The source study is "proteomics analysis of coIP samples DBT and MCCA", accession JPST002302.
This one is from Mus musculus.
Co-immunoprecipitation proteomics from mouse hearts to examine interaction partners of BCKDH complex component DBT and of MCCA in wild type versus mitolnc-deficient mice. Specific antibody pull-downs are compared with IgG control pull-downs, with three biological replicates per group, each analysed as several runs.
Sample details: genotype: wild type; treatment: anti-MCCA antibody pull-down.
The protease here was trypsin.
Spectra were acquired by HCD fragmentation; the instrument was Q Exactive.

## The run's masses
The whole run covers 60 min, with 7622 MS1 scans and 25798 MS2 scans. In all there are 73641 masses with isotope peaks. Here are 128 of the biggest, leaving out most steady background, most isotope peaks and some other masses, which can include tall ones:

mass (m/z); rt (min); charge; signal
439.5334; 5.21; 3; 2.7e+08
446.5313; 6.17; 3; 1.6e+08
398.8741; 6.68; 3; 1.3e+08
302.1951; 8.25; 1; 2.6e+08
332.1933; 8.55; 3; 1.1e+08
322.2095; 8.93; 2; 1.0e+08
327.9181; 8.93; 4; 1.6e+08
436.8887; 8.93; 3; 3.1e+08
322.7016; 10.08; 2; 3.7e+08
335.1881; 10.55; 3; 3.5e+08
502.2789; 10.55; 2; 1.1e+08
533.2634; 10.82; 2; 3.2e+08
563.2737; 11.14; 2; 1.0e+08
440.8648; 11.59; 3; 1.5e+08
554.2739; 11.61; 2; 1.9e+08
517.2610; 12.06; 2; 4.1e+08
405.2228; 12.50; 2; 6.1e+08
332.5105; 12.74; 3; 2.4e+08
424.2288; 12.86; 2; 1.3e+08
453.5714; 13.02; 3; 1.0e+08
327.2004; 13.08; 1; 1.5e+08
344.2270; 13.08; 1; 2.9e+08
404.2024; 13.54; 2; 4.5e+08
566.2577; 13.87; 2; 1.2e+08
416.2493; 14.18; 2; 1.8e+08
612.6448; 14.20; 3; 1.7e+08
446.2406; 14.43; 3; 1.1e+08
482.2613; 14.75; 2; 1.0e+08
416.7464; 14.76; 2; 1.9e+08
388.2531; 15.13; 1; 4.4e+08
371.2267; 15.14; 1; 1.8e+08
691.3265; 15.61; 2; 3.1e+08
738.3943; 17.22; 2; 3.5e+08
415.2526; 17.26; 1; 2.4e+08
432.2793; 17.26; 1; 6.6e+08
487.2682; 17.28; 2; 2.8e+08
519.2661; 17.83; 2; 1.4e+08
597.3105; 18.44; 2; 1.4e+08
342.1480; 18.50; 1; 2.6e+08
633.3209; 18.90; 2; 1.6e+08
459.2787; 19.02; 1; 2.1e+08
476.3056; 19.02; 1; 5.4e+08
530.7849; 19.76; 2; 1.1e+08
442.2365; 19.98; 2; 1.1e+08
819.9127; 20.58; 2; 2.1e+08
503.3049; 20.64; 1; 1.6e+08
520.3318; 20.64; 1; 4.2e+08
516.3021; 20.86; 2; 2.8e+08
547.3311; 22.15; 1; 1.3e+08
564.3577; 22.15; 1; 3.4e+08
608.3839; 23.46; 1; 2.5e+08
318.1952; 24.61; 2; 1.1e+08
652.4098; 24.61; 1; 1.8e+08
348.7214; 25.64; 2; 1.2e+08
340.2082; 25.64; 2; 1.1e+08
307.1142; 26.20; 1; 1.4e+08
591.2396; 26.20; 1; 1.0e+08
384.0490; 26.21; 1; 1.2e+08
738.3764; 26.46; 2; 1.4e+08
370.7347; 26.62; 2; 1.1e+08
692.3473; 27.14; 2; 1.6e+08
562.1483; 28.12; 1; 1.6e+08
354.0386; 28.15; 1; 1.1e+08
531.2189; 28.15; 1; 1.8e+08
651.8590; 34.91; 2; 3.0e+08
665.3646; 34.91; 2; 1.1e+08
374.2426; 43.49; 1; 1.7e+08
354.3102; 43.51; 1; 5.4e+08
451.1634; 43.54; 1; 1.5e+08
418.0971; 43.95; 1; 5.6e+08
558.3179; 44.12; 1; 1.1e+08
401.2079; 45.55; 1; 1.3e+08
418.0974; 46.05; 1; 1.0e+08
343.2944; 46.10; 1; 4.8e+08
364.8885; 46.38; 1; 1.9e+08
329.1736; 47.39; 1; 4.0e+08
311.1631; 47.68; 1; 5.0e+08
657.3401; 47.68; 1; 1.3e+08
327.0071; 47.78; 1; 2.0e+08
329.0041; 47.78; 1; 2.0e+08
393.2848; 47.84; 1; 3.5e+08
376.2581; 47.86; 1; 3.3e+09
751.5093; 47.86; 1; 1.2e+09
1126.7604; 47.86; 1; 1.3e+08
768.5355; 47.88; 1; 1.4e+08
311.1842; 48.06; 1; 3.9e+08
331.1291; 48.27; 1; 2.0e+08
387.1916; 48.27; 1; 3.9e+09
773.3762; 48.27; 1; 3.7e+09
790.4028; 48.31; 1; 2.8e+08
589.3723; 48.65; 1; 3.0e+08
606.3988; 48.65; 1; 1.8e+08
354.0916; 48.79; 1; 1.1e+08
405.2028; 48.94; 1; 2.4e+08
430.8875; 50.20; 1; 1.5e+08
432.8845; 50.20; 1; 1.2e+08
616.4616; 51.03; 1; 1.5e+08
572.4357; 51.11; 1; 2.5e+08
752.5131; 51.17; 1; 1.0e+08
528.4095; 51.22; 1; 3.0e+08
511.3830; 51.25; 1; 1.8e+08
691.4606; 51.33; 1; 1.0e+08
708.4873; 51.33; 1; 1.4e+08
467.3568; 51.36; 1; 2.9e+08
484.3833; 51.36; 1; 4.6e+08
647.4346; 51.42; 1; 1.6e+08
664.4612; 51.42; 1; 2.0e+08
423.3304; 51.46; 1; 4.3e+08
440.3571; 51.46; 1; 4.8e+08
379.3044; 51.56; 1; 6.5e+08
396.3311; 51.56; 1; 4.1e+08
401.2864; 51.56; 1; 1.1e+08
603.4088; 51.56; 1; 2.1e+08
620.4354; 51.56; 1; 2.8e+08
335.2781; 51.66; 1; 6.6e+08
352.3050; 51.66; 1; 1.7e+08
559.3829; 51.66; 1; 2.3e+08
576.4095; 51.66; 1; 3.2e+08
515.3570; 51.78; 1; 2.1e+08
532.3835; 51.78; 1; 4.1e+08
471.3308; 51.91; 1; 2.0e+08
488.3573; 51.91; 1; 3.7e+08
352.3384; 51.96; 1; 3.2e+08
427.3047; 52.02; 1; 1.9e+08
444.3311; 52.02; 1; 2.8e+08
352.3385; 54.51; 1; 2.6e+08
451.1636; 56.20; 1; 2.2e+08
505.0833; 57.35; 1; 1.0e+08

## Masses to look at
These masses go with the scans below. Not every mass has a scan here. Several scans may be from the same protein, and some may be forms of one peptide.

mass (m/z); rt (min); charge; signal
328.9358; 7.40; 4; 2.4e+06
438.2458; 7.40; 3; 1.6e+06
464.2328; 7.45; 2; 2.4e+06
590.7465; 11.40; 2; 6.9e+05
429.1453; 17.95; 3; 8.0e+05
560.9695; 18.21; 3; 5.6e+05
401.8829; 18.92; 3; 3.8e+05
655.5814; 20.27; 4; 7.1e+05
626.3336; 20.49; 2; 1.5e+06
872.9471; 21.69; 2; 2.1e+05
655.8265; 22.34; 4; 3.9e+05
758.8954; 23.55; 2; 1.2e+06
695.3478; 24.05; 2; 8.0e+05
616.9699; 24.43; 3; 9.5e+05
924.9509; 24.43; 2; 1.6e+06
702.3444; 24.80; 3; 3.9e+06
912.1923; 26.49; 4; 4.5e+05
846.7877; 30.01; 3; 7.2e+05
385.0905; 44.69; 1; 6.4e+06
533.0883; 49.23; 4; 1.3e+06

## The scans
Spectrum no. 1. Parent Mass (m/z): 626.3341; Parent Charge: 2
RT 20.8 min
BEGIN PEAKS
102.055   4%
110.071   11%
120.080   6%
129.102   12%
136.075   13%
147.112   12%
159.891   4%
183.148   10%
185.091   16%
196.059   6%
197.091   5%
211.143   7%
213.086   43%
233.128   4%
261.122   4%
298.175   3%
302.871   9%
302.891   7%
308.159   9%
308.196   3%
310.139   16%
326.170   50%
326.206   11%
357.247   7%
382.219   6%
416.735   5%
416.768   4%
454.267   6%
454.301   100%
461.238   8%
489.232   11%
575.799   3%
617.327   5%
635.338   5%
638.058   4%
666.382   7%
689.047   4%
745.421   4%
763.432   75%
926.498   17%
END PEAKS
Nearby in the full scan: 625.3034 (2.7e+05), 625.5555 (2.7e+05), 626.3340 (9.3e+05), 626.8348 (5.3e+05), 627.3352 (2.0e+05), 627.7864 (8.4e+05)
Peak assignments:
129.10  y1-H2O
136.08  imm(Y)
147.11  y1
183.15  internal PI-CO
185.09  a2
211.14  internal PI
213.09  b2
233.13  internal YP-CO
261.12  internal YP
298.18  a3
308.16  b3-H2O
308.20  internal PPI
310.14  internal PPD
326.17  b3
357.25  y3
382.22  y7^2
454.30  y4
461.24  a4
489.23  b4
617.33  p-H2O^2
666.38  y6
745.42  y7-H2O
763.43  y7
926.50  y8
Leading candidate: DPIYPPDPPIK
Confidence: 0.99
Source protein: Titin (Ttn, A2ASS6)

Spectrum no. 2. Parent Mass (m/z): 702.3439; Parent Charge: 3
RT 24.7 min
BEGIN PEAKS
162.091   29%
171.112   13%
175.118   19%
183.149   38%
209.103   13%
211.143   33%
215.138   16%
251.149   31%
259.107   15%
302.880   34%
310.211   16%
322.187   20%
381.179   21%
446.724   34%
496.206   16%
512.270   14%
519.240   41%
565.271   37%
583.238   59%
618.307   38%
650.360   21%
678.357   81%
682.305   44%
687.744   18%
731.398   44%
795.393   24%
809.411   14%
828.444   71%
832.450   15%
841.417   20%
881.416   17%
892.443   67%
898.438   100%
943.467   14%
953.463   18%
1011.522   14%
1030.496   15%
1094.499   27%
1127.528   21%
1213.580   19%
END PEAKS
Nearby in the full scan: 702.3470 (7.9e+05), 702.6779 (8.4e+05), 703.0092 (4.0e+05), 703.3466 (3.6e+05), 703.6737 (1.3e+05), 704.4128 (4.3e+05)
Peak assignments:
171.11  internal GI
183.15  internal PL-CO
209.10  internal HA
211.14  internal PL
251.15  b2
310.21  internal PLV
322.19  b3
381.18  y3
446.72  y8^2
496.21  y4
512.27  internal PLVSD
519.24  y5-CH4SO
565.27  b5
583.24  y5
618.31  y6-CH4SO
650.36  a6
678.36  b6
682.31  y6
795.39  y7
828.44  y8-CH4SO
841.42  b7
881.42  b8-NH3
892.44  y8
898.44  b8
943.47  y9-CH4SO
1011.52  b9
1030.50  y10-CH4SO
1094.50  y10
1213.58  b11
Leading candidate: IHAENLYGISDPLVSDSM(+15.99)K
Confidence: 0.99
Source protein: Titin (Ttn, A2ASS6)

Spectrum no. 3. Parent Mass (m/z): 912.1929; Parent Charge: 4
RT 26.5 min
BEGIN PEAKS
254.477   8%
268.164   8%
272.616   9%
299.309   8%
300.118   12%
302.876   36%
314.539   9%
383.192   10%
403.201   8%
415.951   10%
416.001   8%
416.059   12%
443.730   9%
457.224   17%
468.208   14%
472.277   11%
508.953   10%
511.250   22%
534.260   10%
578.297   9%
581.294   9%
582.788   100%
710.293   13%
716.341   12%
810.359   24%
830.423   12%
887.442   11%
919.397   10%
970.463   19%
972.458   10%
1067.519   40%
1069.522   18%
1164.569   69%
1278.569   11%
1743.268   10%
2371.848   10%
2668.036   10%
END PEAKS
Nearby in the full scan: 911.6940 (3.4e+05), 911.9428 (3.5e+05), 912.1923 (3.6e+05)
Peak assignments:
268.16  internal IGP
300.12  internal PSD
383.19  internal DPAV
403.20  b4
457.22  y8^2
468.21  internal PSDPA
472.28  y4
511.25  internal PAVAGD
534.26  y10^2
582.79  y11^2
716.34  b8
970.46  y9
1067.52  y10
1164.57  y11
Leading candidate: AM(+15.99)AINAAGIGPPSEPSDPAVAGDPIYPPGPPSC(+57.02)PEVK isolated at M+3
Confidence: 0.60
Next best: none of these (confidence 0.40)
Source protein: Titin (Ttn, A2ASS6), if the peptide is right

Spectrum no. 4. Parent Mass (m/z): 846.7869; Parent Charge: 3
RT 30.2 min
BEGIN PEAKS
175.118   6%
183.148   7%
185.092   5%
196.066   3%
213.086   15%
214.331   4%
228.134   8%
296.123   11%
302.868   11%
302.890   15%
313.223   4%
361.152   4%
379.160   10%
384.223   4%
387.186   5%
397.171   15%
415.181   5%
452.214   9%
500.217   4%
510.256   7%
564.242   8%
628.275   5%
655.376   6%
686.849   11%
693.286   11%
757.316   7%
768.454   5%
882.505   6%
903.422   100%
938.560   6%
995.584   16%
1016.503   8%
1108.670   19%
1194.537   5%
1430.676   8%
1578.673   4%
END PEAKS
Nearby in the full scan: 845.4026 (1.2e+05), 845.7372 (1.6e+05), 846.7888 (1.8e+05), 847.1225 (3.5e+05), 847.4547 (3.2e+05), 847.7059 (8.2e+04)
Peak assignments:
185.09  internal PD-CO
213.09  internal PD
228.13  internal NI
387.19  y3-NH3
415.18  internal PDTT
452.21  y7^2
500.22  internal PIEC(+57.02)
564.24  y4
628.28  internal PIEC(+57.02)Q
655.38  b6
693.29  y5
757.32  internal PIEC(+57.02)QE
768.45  b7
903.42  y7
938.56  b9
995.58  b10
1016.50  y8
1108.67  b11
1430.68  y12
Leading candidate: VKAENIIGLGLPDTTIPIEC(+57.02)QEK
Confidence: 0.90
Source protein: Titin (Ttn, A2ASS6)

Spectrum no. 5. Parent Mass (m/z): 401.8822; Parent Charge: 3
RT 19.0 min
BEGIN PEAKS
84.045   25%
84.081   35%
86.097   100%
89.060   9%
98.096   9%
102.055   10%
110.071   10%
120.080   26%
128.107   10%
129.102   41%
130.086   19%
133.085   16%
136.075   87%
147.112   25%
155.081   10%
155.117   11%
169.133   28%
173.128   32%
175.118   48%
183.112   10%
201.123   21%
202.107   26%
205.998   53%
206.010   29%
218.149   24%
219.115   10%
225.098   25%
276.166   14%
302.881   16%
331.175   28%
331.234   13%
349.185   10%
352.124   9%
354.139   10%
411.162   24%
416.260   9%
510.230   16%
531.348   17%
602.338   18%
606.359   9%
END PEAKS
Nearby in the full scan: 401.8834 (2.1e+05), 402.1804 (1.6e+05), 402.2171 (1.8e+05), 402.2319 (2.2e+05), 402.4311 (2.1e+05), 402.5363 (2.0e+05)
Peak assignments:
84.08  imm(K-NH3)
86.10  imm(L/I)
110.07  imm(H)
129.10  y1-H2O
130.09  y1-NH3
136.08  imm(Y)
147.11  y1
201.12  y2-NH3
218.15  y2
225.10  b2
331.23  y3
354.14  b3
411.16  b4
510.23  b5
531.35  y5
Leading candidate: SHQ(+0.98)GVYSLLAK
Confidence: 0.99
Source protein: Titin (Ttn, A2ASS6)

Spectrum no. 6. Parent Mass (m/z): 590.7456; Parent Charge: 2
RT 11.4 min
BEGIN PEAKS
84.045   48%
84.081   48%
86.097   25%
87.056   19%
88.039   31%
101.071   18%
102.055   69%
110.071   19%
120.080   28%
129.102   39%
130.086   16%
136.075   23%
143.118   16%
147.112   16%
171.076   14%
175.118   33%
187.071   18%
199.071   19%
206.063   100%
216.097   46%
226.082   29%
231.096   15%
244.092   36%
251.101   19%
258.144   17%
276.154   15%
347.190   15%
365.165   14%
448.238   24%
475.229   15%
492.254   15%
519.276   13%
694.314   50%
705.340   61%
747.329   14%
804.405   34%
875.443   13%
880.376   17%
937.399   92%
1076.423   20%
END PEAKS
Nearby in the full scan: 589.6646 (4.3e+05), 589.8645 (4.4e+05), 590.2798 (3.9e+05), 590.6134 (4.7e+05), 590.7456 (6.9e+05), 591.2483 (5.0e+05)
Peak assignments:
84.05  imm(E-H2O)
87.06  a1
88.04  imm(D)
102.06  imm(E)
175.12  y1
216.10  a2
226.08  b2-H2O
244.09  b2
475.23  y3-NH3
492.25  y3
694.31  y5
880.38  y7
937.40  y8
Leading candidate: NEGGESDW(+31.99)VR
Confidence: 0.90
Source protein: Titin (Ttn, A2ASS6)

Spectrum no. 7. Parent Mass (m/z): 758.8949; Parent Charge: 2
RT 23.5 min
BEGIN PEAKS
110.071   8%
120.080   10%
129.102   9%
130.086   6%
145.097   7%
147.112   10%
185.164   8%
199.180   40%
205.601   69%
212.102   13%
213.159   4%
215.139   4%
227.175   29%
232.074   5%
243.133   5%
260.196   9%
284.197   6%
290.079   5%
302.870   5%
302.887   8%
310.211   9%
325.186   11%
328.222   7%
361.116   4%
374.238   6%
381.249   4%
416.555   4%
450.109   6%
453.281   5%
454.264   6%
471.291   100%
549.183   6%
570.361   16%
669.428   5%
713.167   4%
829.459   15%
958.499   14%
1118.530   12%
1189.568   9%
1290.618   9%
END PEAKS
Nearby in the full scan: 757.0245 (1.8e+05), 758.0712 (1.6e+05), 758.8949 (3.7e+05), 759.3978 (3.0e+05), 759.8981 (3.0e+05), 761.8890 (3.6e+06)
Peak assignments:
129.10  y1-H2O
130.09  y1-NH3
147.11  y1
199.18  a2
212.10  internal PN
215.14  internal LT
227.18  b2
232.07  internal AC(+57.02)
260.20  y2
290.08  internal C(+57.02)E
310.21  b3-H2O
325.19  internal PNL
328.22  b3
361.12  internal AC(+57.02)E
374.24  y3
381.25  b4-H2O
450.11  internal C(+57.02)EC(+57.02)
453.28  y4-H2O
454.26  y4-NH3
471.29  y4
570.36  y5
669.43  y6
829.46  y7
958.50  y8
1118.53  y9
1189.57  y10
1290.62  y11
Leading candidate: LLTAC(+57.02)EC(+57.02)VVPNLK
Confidence: 0.99
Source protein: Titin (Ttn, A2ASS6)

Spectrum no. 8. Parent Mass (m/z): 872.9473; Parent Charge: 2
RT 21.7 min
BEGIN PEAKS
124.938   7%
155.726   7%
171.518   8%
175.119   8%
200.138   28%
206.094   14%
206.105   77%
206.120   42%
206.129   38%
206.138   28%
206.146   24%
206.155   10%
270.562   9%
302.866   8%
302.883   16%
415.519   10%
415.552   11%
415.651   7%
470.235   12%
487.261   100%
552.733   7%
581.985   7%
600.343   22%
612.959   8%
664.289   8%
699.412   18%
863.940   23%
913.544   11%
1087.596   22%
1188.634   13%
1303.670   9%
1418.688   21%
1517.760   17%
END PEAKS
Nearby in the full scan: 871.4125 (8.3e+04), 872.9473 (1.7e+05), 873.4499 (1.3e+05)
Peak assignments:
175.12  y1
200.14  a2
470.24  y4-NH3
487.26  y4
600.34  y5
699.41  y6
863.94  p-H2O^2
913.54  y8
1087.60  y9
1188.63  y10
1303.67  y11
1418.69  y12
1517.76  y13
Leading candidate: QVVDDTC(+71.04)TLVIPQSR
Confidence: 0.90
Source protein: Titin (Ttn, A2ASS6)

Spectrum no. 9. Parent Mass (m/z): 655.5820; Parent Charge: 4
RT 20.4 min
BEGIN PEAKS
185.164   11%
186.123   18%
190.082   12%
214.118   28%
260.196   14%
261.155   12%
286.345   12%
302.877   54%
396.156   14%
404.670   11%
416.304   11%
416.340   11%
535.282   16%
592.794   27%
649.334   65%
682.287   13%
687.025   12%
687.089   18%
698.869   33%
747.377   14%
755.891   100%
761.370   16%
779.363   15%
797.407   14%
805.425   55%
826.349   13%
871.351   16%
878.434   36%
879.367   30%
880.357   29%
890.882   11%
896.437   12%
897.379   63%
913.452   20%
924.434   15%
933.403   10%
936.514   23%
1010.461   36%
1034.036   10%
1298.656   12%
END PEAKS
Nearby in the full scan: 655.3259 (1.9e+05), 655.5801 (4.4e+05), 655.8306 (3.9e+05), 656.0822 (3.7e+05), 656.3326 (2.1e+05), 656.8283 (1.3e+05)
Peak assignments:
186.12  internal VN-CO
214.12  internal VN
260.20  y2
404.67  b9-H2O^2
535.28  y9^2
592.79  y10^2
649.33  y11^2
682.29  b7
698.87  y12^2
747.38  y13-NH3^2
755.89  y13^2
805.43  y14^2
826.35  b9
879.37  b10-H2O
880.36  b10-NH3
897.38  b10
913.45  y8
1010.46  b11
Leading candidate: NSSGHAQGSAIVNVLDRPGPC(+57.02)QNLK
Confidence: 0.90
Source protein: Titin (Ttn, A2ASS6)

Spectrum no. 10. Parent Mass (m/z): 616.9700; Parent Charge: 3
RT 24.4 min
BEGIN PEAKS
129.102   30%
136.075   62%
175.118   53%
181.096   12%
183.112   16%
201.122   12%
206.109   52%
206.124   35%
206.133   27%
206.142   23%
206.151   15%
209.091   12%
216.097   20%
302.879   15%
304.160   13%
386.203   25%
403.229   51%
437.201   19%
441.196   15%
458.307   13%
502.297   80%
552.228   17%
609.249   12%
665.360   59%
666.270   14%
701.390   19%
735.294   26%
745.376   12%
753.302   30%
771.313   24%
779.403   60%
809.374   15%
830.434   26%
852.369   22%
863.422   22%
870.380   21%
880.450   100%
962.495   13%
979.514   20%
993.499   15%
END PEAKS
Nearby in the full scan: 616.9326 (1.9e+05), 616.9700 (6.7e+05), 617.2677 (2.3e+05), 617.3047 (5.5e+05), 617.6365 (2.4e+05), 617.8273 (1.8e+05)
Peak assignments:
136.08  imm(Y)
175.12  y1
183.11  internal VT-H2O
201.12  internal VT
209.09  b2-H2O
216.10  internal TN
304.16  y2
386.20  y3-NH3
403.23  y3
437.20  b4-H2O
441.20  internal PLDD
502.30  y4
552.23  b5-H2O
609.25  b6-H2O
665.36  y5
666.27  b7-H2O
753.30  b8-H2O
771.31  b8
779.40  y6
852.37  b9-H2O
863.42  y7-NH3
870.38  b9
880.45  y7
962.50  y8-NH3
979.51  y8
Leading candidate: EPLDDGGSVVTNYVVER
Confidence: 0.99
Source protein: Titin (Ttn, A2ASS6)

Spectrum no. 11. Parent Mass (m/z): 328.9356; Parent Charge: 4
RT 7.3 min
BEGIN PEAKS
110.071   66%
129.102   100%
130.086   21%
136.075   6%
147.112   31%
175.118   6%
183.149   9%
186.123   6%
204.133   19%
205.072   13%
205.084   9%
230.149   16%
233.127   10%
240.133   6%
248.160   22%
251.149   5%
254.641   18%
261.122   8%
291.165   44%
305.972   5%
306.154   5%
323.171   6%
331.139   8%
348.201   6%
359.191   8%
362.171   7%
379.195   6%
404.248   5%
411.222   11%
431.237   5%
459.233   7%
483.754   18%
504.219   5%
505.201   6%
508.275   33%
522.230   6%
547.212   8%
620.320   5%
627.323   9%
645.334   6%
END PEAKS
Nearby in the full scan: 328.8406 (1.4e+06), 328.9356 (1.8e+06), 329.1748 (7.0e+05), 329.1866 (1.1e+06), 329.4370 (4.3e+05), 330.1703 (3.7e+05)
Peak assignments:
110.07  imm(H)
129.10  y1-H2O
130.09  y1-NH3
136.08  imm(Y)
147.11  y1
230.15  y2-H2O
233.13  internal PY-CO
248.16  y2
251.15  internal IH
254.64  y4^2
261.12  internal PY
323.17  y5^2
348.20  internal PIH
359.19  internal TKE
362.17  internal PYT
411.22  y3
483.75  y8-H2O^2
508.28  y4
627.32  y5-H2O
645.33  y5
Leading candidate: VTKEPIHPYTK
Confidence: 0.99
Source protein: Titin (Ttn, A2ASS6)

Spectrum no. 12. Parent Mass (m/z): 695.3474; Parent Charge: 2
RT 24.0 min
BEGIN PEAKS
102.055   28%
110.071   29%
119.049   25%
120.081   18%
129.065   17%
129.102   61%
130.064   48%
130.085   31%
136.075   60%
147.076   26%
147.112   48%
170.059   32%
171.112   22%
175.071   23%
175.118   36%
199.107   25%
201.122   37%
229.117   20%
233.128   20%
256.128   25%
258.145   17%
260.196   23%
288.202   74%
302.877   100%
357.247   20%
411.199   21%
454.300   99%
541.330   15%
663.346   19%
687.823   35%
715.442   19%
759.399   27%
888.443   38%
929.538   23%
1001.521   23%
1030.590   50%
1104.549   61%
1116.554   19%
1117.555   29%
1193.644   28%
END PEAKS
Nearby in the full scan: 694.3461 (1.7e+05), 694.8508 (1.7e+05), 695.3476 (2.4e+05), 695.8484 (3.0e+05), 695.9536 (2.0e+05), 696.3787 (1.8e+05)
Peak assignments:
102.06  imm(E)
129.10  y1-H2O
130.09  y1-NH3
147.08  a2
147.11  y1
175.07  b2
256.13  b3-H2O
260.20  y2
357.25  y3
454.30  y4
541.33  y5
759.40  y6
888.44  y7
1001.52  y8
1116.55  y9
Leading candidate: SSVDLEW(+31.99)SPPLK
Confidence: 0.90
Source protein: Titin (Ttn, A2ASS6)

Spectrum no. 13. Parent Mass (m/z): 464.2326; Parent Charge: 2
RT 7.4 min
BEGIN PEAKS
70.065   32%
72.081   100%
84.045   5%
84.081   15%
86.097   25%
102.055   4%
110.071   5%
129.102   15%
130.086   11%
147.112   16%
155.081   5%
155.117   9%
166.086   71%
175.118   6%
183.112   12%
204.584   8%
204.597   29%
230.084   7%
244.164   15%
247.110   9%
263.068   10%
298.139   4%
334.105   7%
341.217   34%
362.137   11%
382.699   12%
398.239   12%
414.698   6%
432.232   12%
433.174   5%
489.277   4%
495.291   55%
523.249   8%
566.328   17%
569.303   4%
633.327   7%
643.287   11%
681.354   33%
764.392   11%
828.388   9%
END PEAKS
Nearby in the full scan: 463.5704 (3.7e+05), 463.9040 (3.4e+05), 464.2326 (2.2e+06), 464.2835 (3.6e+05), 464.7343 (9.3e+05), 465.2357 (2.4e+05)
Peak assignments:
70.07  imm(P)
72.08  imm(V)
84.08  imm(K-NH3)
129.10  y1-H2O
130.09  y1-NH3
147.11  y1
155.08  internal PG
183.11  b2-CH4SO
244.16  y2
247.11  b2
263.07  internal M(+15.99)D
298.14  b3-CH4SO
334.11  internal M(+15.99)DA
341.22  y3
362.14  b3
382.70  y8-CH4SO^2
398.24  y4
414.70  y8^2
432.23  p-CH4SO^2
433.17  b4
495.29  y5
523.25  b6-CH4SO
566.33  y6
681.35  y7
764.39  y8-CH4SO
828.39  y8
Leading candidate: VM(+15.99)DAPGPPK
Confidence: 0.99
Source protein: Titin (Ttn, A2ASS6)

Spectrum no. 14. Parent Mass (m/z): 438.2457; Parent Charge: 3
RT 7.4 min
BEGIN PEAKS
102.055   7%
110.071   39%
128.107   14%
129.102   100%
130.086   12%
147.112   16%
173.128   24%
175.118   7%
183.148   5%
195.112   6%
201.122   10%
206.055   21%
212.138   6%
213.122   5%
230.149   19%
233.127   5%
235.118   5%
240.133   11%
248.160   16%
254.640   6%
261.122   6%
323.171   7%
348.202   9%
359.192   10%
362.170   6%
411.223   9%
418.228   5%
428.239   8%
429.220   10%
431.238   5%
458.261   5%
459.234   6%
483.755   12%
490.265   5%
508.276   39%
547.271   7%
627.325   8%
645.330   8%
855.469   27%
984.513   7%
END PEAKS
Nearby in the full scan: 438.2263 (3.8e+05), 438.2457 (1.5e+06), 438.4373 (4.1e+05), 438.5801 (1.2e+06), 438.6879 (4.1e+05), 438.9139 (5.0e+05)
Same neutral mass as scan 11, at another charge and at about the same time. Recurring here: scan 11's y1, y2, y3, y4, y4^2, y5 and y5^2.
Peak assignments:
102.06  imm(E)
110.07  imm(H)
129.10  y1-H2O
130.09  y1-NH3
147.11  y1
173.13  a2
201.12  b2
230.15  y2-H2O
233.13  internal PY-CO
235.12  internal HP
248.16  y2
254.64  y4^2
261.12  internal PY
323.17  y5^2
348.20  internal PIH
359.19  internal TKE
362.17  internal PYT
411.22  y3
428.24  y7^2
458.26  b4
483.76  y8-H2O^2
490.27  y4-H2O
508.28  y4
627.33  y5-H2O
645.33  y5
855.47  y7
984.51  y8
Leading candidate: VTKEPIHPYTK
Confidence: 0.99
Source protein: Titin (Ttn, A2ASS6)

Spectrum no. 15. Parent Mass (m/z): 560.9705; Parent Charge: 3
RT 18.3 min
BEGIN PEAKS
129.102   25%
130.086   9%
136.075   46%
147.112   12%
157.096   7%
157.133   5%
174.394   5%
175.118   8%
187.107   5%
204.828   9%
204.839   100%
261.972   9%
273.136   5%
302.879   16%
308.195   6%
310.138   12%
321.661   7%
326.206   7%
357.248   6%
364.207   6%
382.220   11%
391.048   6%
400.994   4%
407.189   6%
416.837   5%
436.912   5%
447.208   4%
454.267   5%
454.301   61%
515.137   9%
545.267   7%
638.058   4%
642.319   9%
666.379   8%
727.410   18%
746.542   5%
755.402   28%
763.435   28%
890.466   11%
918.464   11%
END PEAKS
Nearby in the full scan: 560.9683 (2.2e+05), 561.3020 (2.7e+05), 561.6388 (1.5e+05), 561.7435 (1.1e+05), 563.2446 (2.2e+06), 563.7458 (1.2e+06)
Relative to scan 1, this peptide measures about 429.24 Da heavier. Shared peaks include that scan's y1, y3, y4, y6, y7 and y7^2. Moved by the same mass: that scan's b2 to 642.32 (b6 here), b3 to 755.40 (b7 here), b4 to 918.46 (b8 here).
Peak assignments:
129.10  y1-H2O
130.09  y1-NH3
136.08  imm(Y)
147.11  y1
273.14  b5^2
308.20  internal PPI
310.14  internal PPD
321.66  b6^2
357.25  y3
382.22  y7^2
407.19  internal PPDP
454.30  y4
545.27  b5
642.32  b6
666.38  y6
727.41  a7
755.40  b7
763.44  y7
890.47  a8
918.46  b8
Leading candidate: TTARDPIYPPDPPIK
Confidence: 0.99
Source protein: Titin (Ttn, A2ASS6)

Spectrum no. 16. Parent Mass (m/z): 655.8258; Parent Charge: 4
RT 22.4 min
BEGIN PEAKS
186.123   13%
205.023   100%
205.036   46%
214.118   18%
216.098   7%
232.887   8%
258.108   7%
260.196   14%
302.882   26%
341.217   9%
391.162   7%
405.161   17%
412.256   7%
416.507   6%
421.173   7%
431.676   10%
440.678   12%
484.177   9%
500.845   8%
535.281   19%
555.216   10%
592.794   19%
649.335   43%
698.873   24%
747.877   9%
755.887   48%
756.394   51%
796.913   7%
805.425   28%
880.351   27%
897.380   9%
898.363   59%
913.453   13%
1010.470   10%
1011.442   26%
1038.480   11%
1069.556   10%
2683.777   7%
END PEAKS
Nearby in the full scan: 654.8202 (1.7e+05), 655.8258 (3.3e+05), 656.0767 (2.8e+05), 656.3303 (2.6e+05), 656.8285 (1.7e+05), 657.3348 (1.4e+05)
Compared with scan 9, the neutral mass is about 0.98 Da heavier. The peaks in common include that scan's y2, y8, y9^2, y10^2, y11^2, y12^2, y13^2 and y14^2. Moved by the same mass: that scan's b10 to 898.36, b11 to 1011.44.
Peak assignments:
186.12  internal VN-CO
214.12  internal VN
216.10  internal GSA
260.20  y2
405.16  b9-H2O^2
440.68  b10-H2O^2
484.18  b5
535.28  y9^2
555.22  b6
592.79  y10^2
649.34  y11^2
698.87  y12^2
755.89  y13^2
756.39  y13^2 M+1
796.91  y14-NH3^2
805.43  y14^2
880.35  b10-H2O
898.36  b10
913.45  y8
1011.44  b11
1069.56  y9
Leading candidate: N(+0.98)SSGHAQGSAIVNVLDRPGPC(+57.02)QNLK
Confidence: 0.85
Next best: none of these (confidence 0.15)
Source protein: Titin (Ttn, A2ASS6)

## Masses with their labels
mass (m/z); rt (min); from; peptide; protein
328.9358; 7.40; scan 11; VTKEPIHPYTK; Ttn
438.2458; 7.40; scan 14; VTKEPIHPYTK; Ttn
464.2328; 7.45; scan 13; VM(+15.99)DAPGPPK; Ttn
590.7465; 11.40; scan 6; NEGGESDW(+31.99)VR; Ttn
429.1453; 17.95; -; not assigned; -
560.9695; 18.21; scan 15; TTARDPIYPPDPPIK; Ttn
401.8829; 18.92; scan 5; SHQ(+0.98)GVYSLLAK; Ttn
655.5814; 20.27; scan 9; NSSGHAQGSAIVNVLDRPGPC(+57.02)QNLK; Ttn
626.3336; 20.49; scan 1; DPIYPPDPPIK; Ttn
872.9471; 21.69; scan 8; QVVDDTC(+71.04)TLVIPQSR; Ttn
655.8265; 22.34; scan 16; N(+0.98)SSGHAQGSAIVNVLDRPGPC(+57.02)QNLK; Ttn
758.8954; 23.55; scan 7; LLTAC(+57.02)EC(+57.02)VVPNLK; Ttn
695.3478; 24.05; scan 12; SSVDLEW(+31.99)SPPLK; Ttn
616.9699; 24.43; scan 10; EPLDDGGSVVTNYVVER; Ttn
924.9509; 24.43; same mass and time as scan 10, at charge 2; EPLDDGGSVVTNYVVER; Ttn
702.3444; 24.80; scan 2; IHAENLYGISDPLVSDSM(+15.99)K; Ttn
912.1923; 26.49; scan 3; AM(+15.99)AINAAGIGPPSEPSDPAVAGDPIYPPGPPSC(+57.02)PEVK isolated at M+3 (uncertain); Ttn, if the peptide is right
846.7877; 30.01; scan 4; VKAENIIGLGLPDTTIPIEC(+57.02)QEK; Ttn
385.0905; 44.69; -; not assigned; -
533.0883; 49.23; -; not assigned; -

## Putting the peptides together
- Scans 1, 2, 4, 5, 6, 7, 8, 9, 10, 11, 12, 13, 14, 15 and 16: 13 peptides of Titin (Ttn, A2ASS6). These scans cover residues 17549-17561, 17697-17705, 17792-17806, 17962-17976, 18224-18235, 18377-18387, 18775-18793, 18849-18859, 19121-19137, 19271-19293, 19774-19798 and 19968-19977 of its 35213 residues. Scan 3 may belong here too.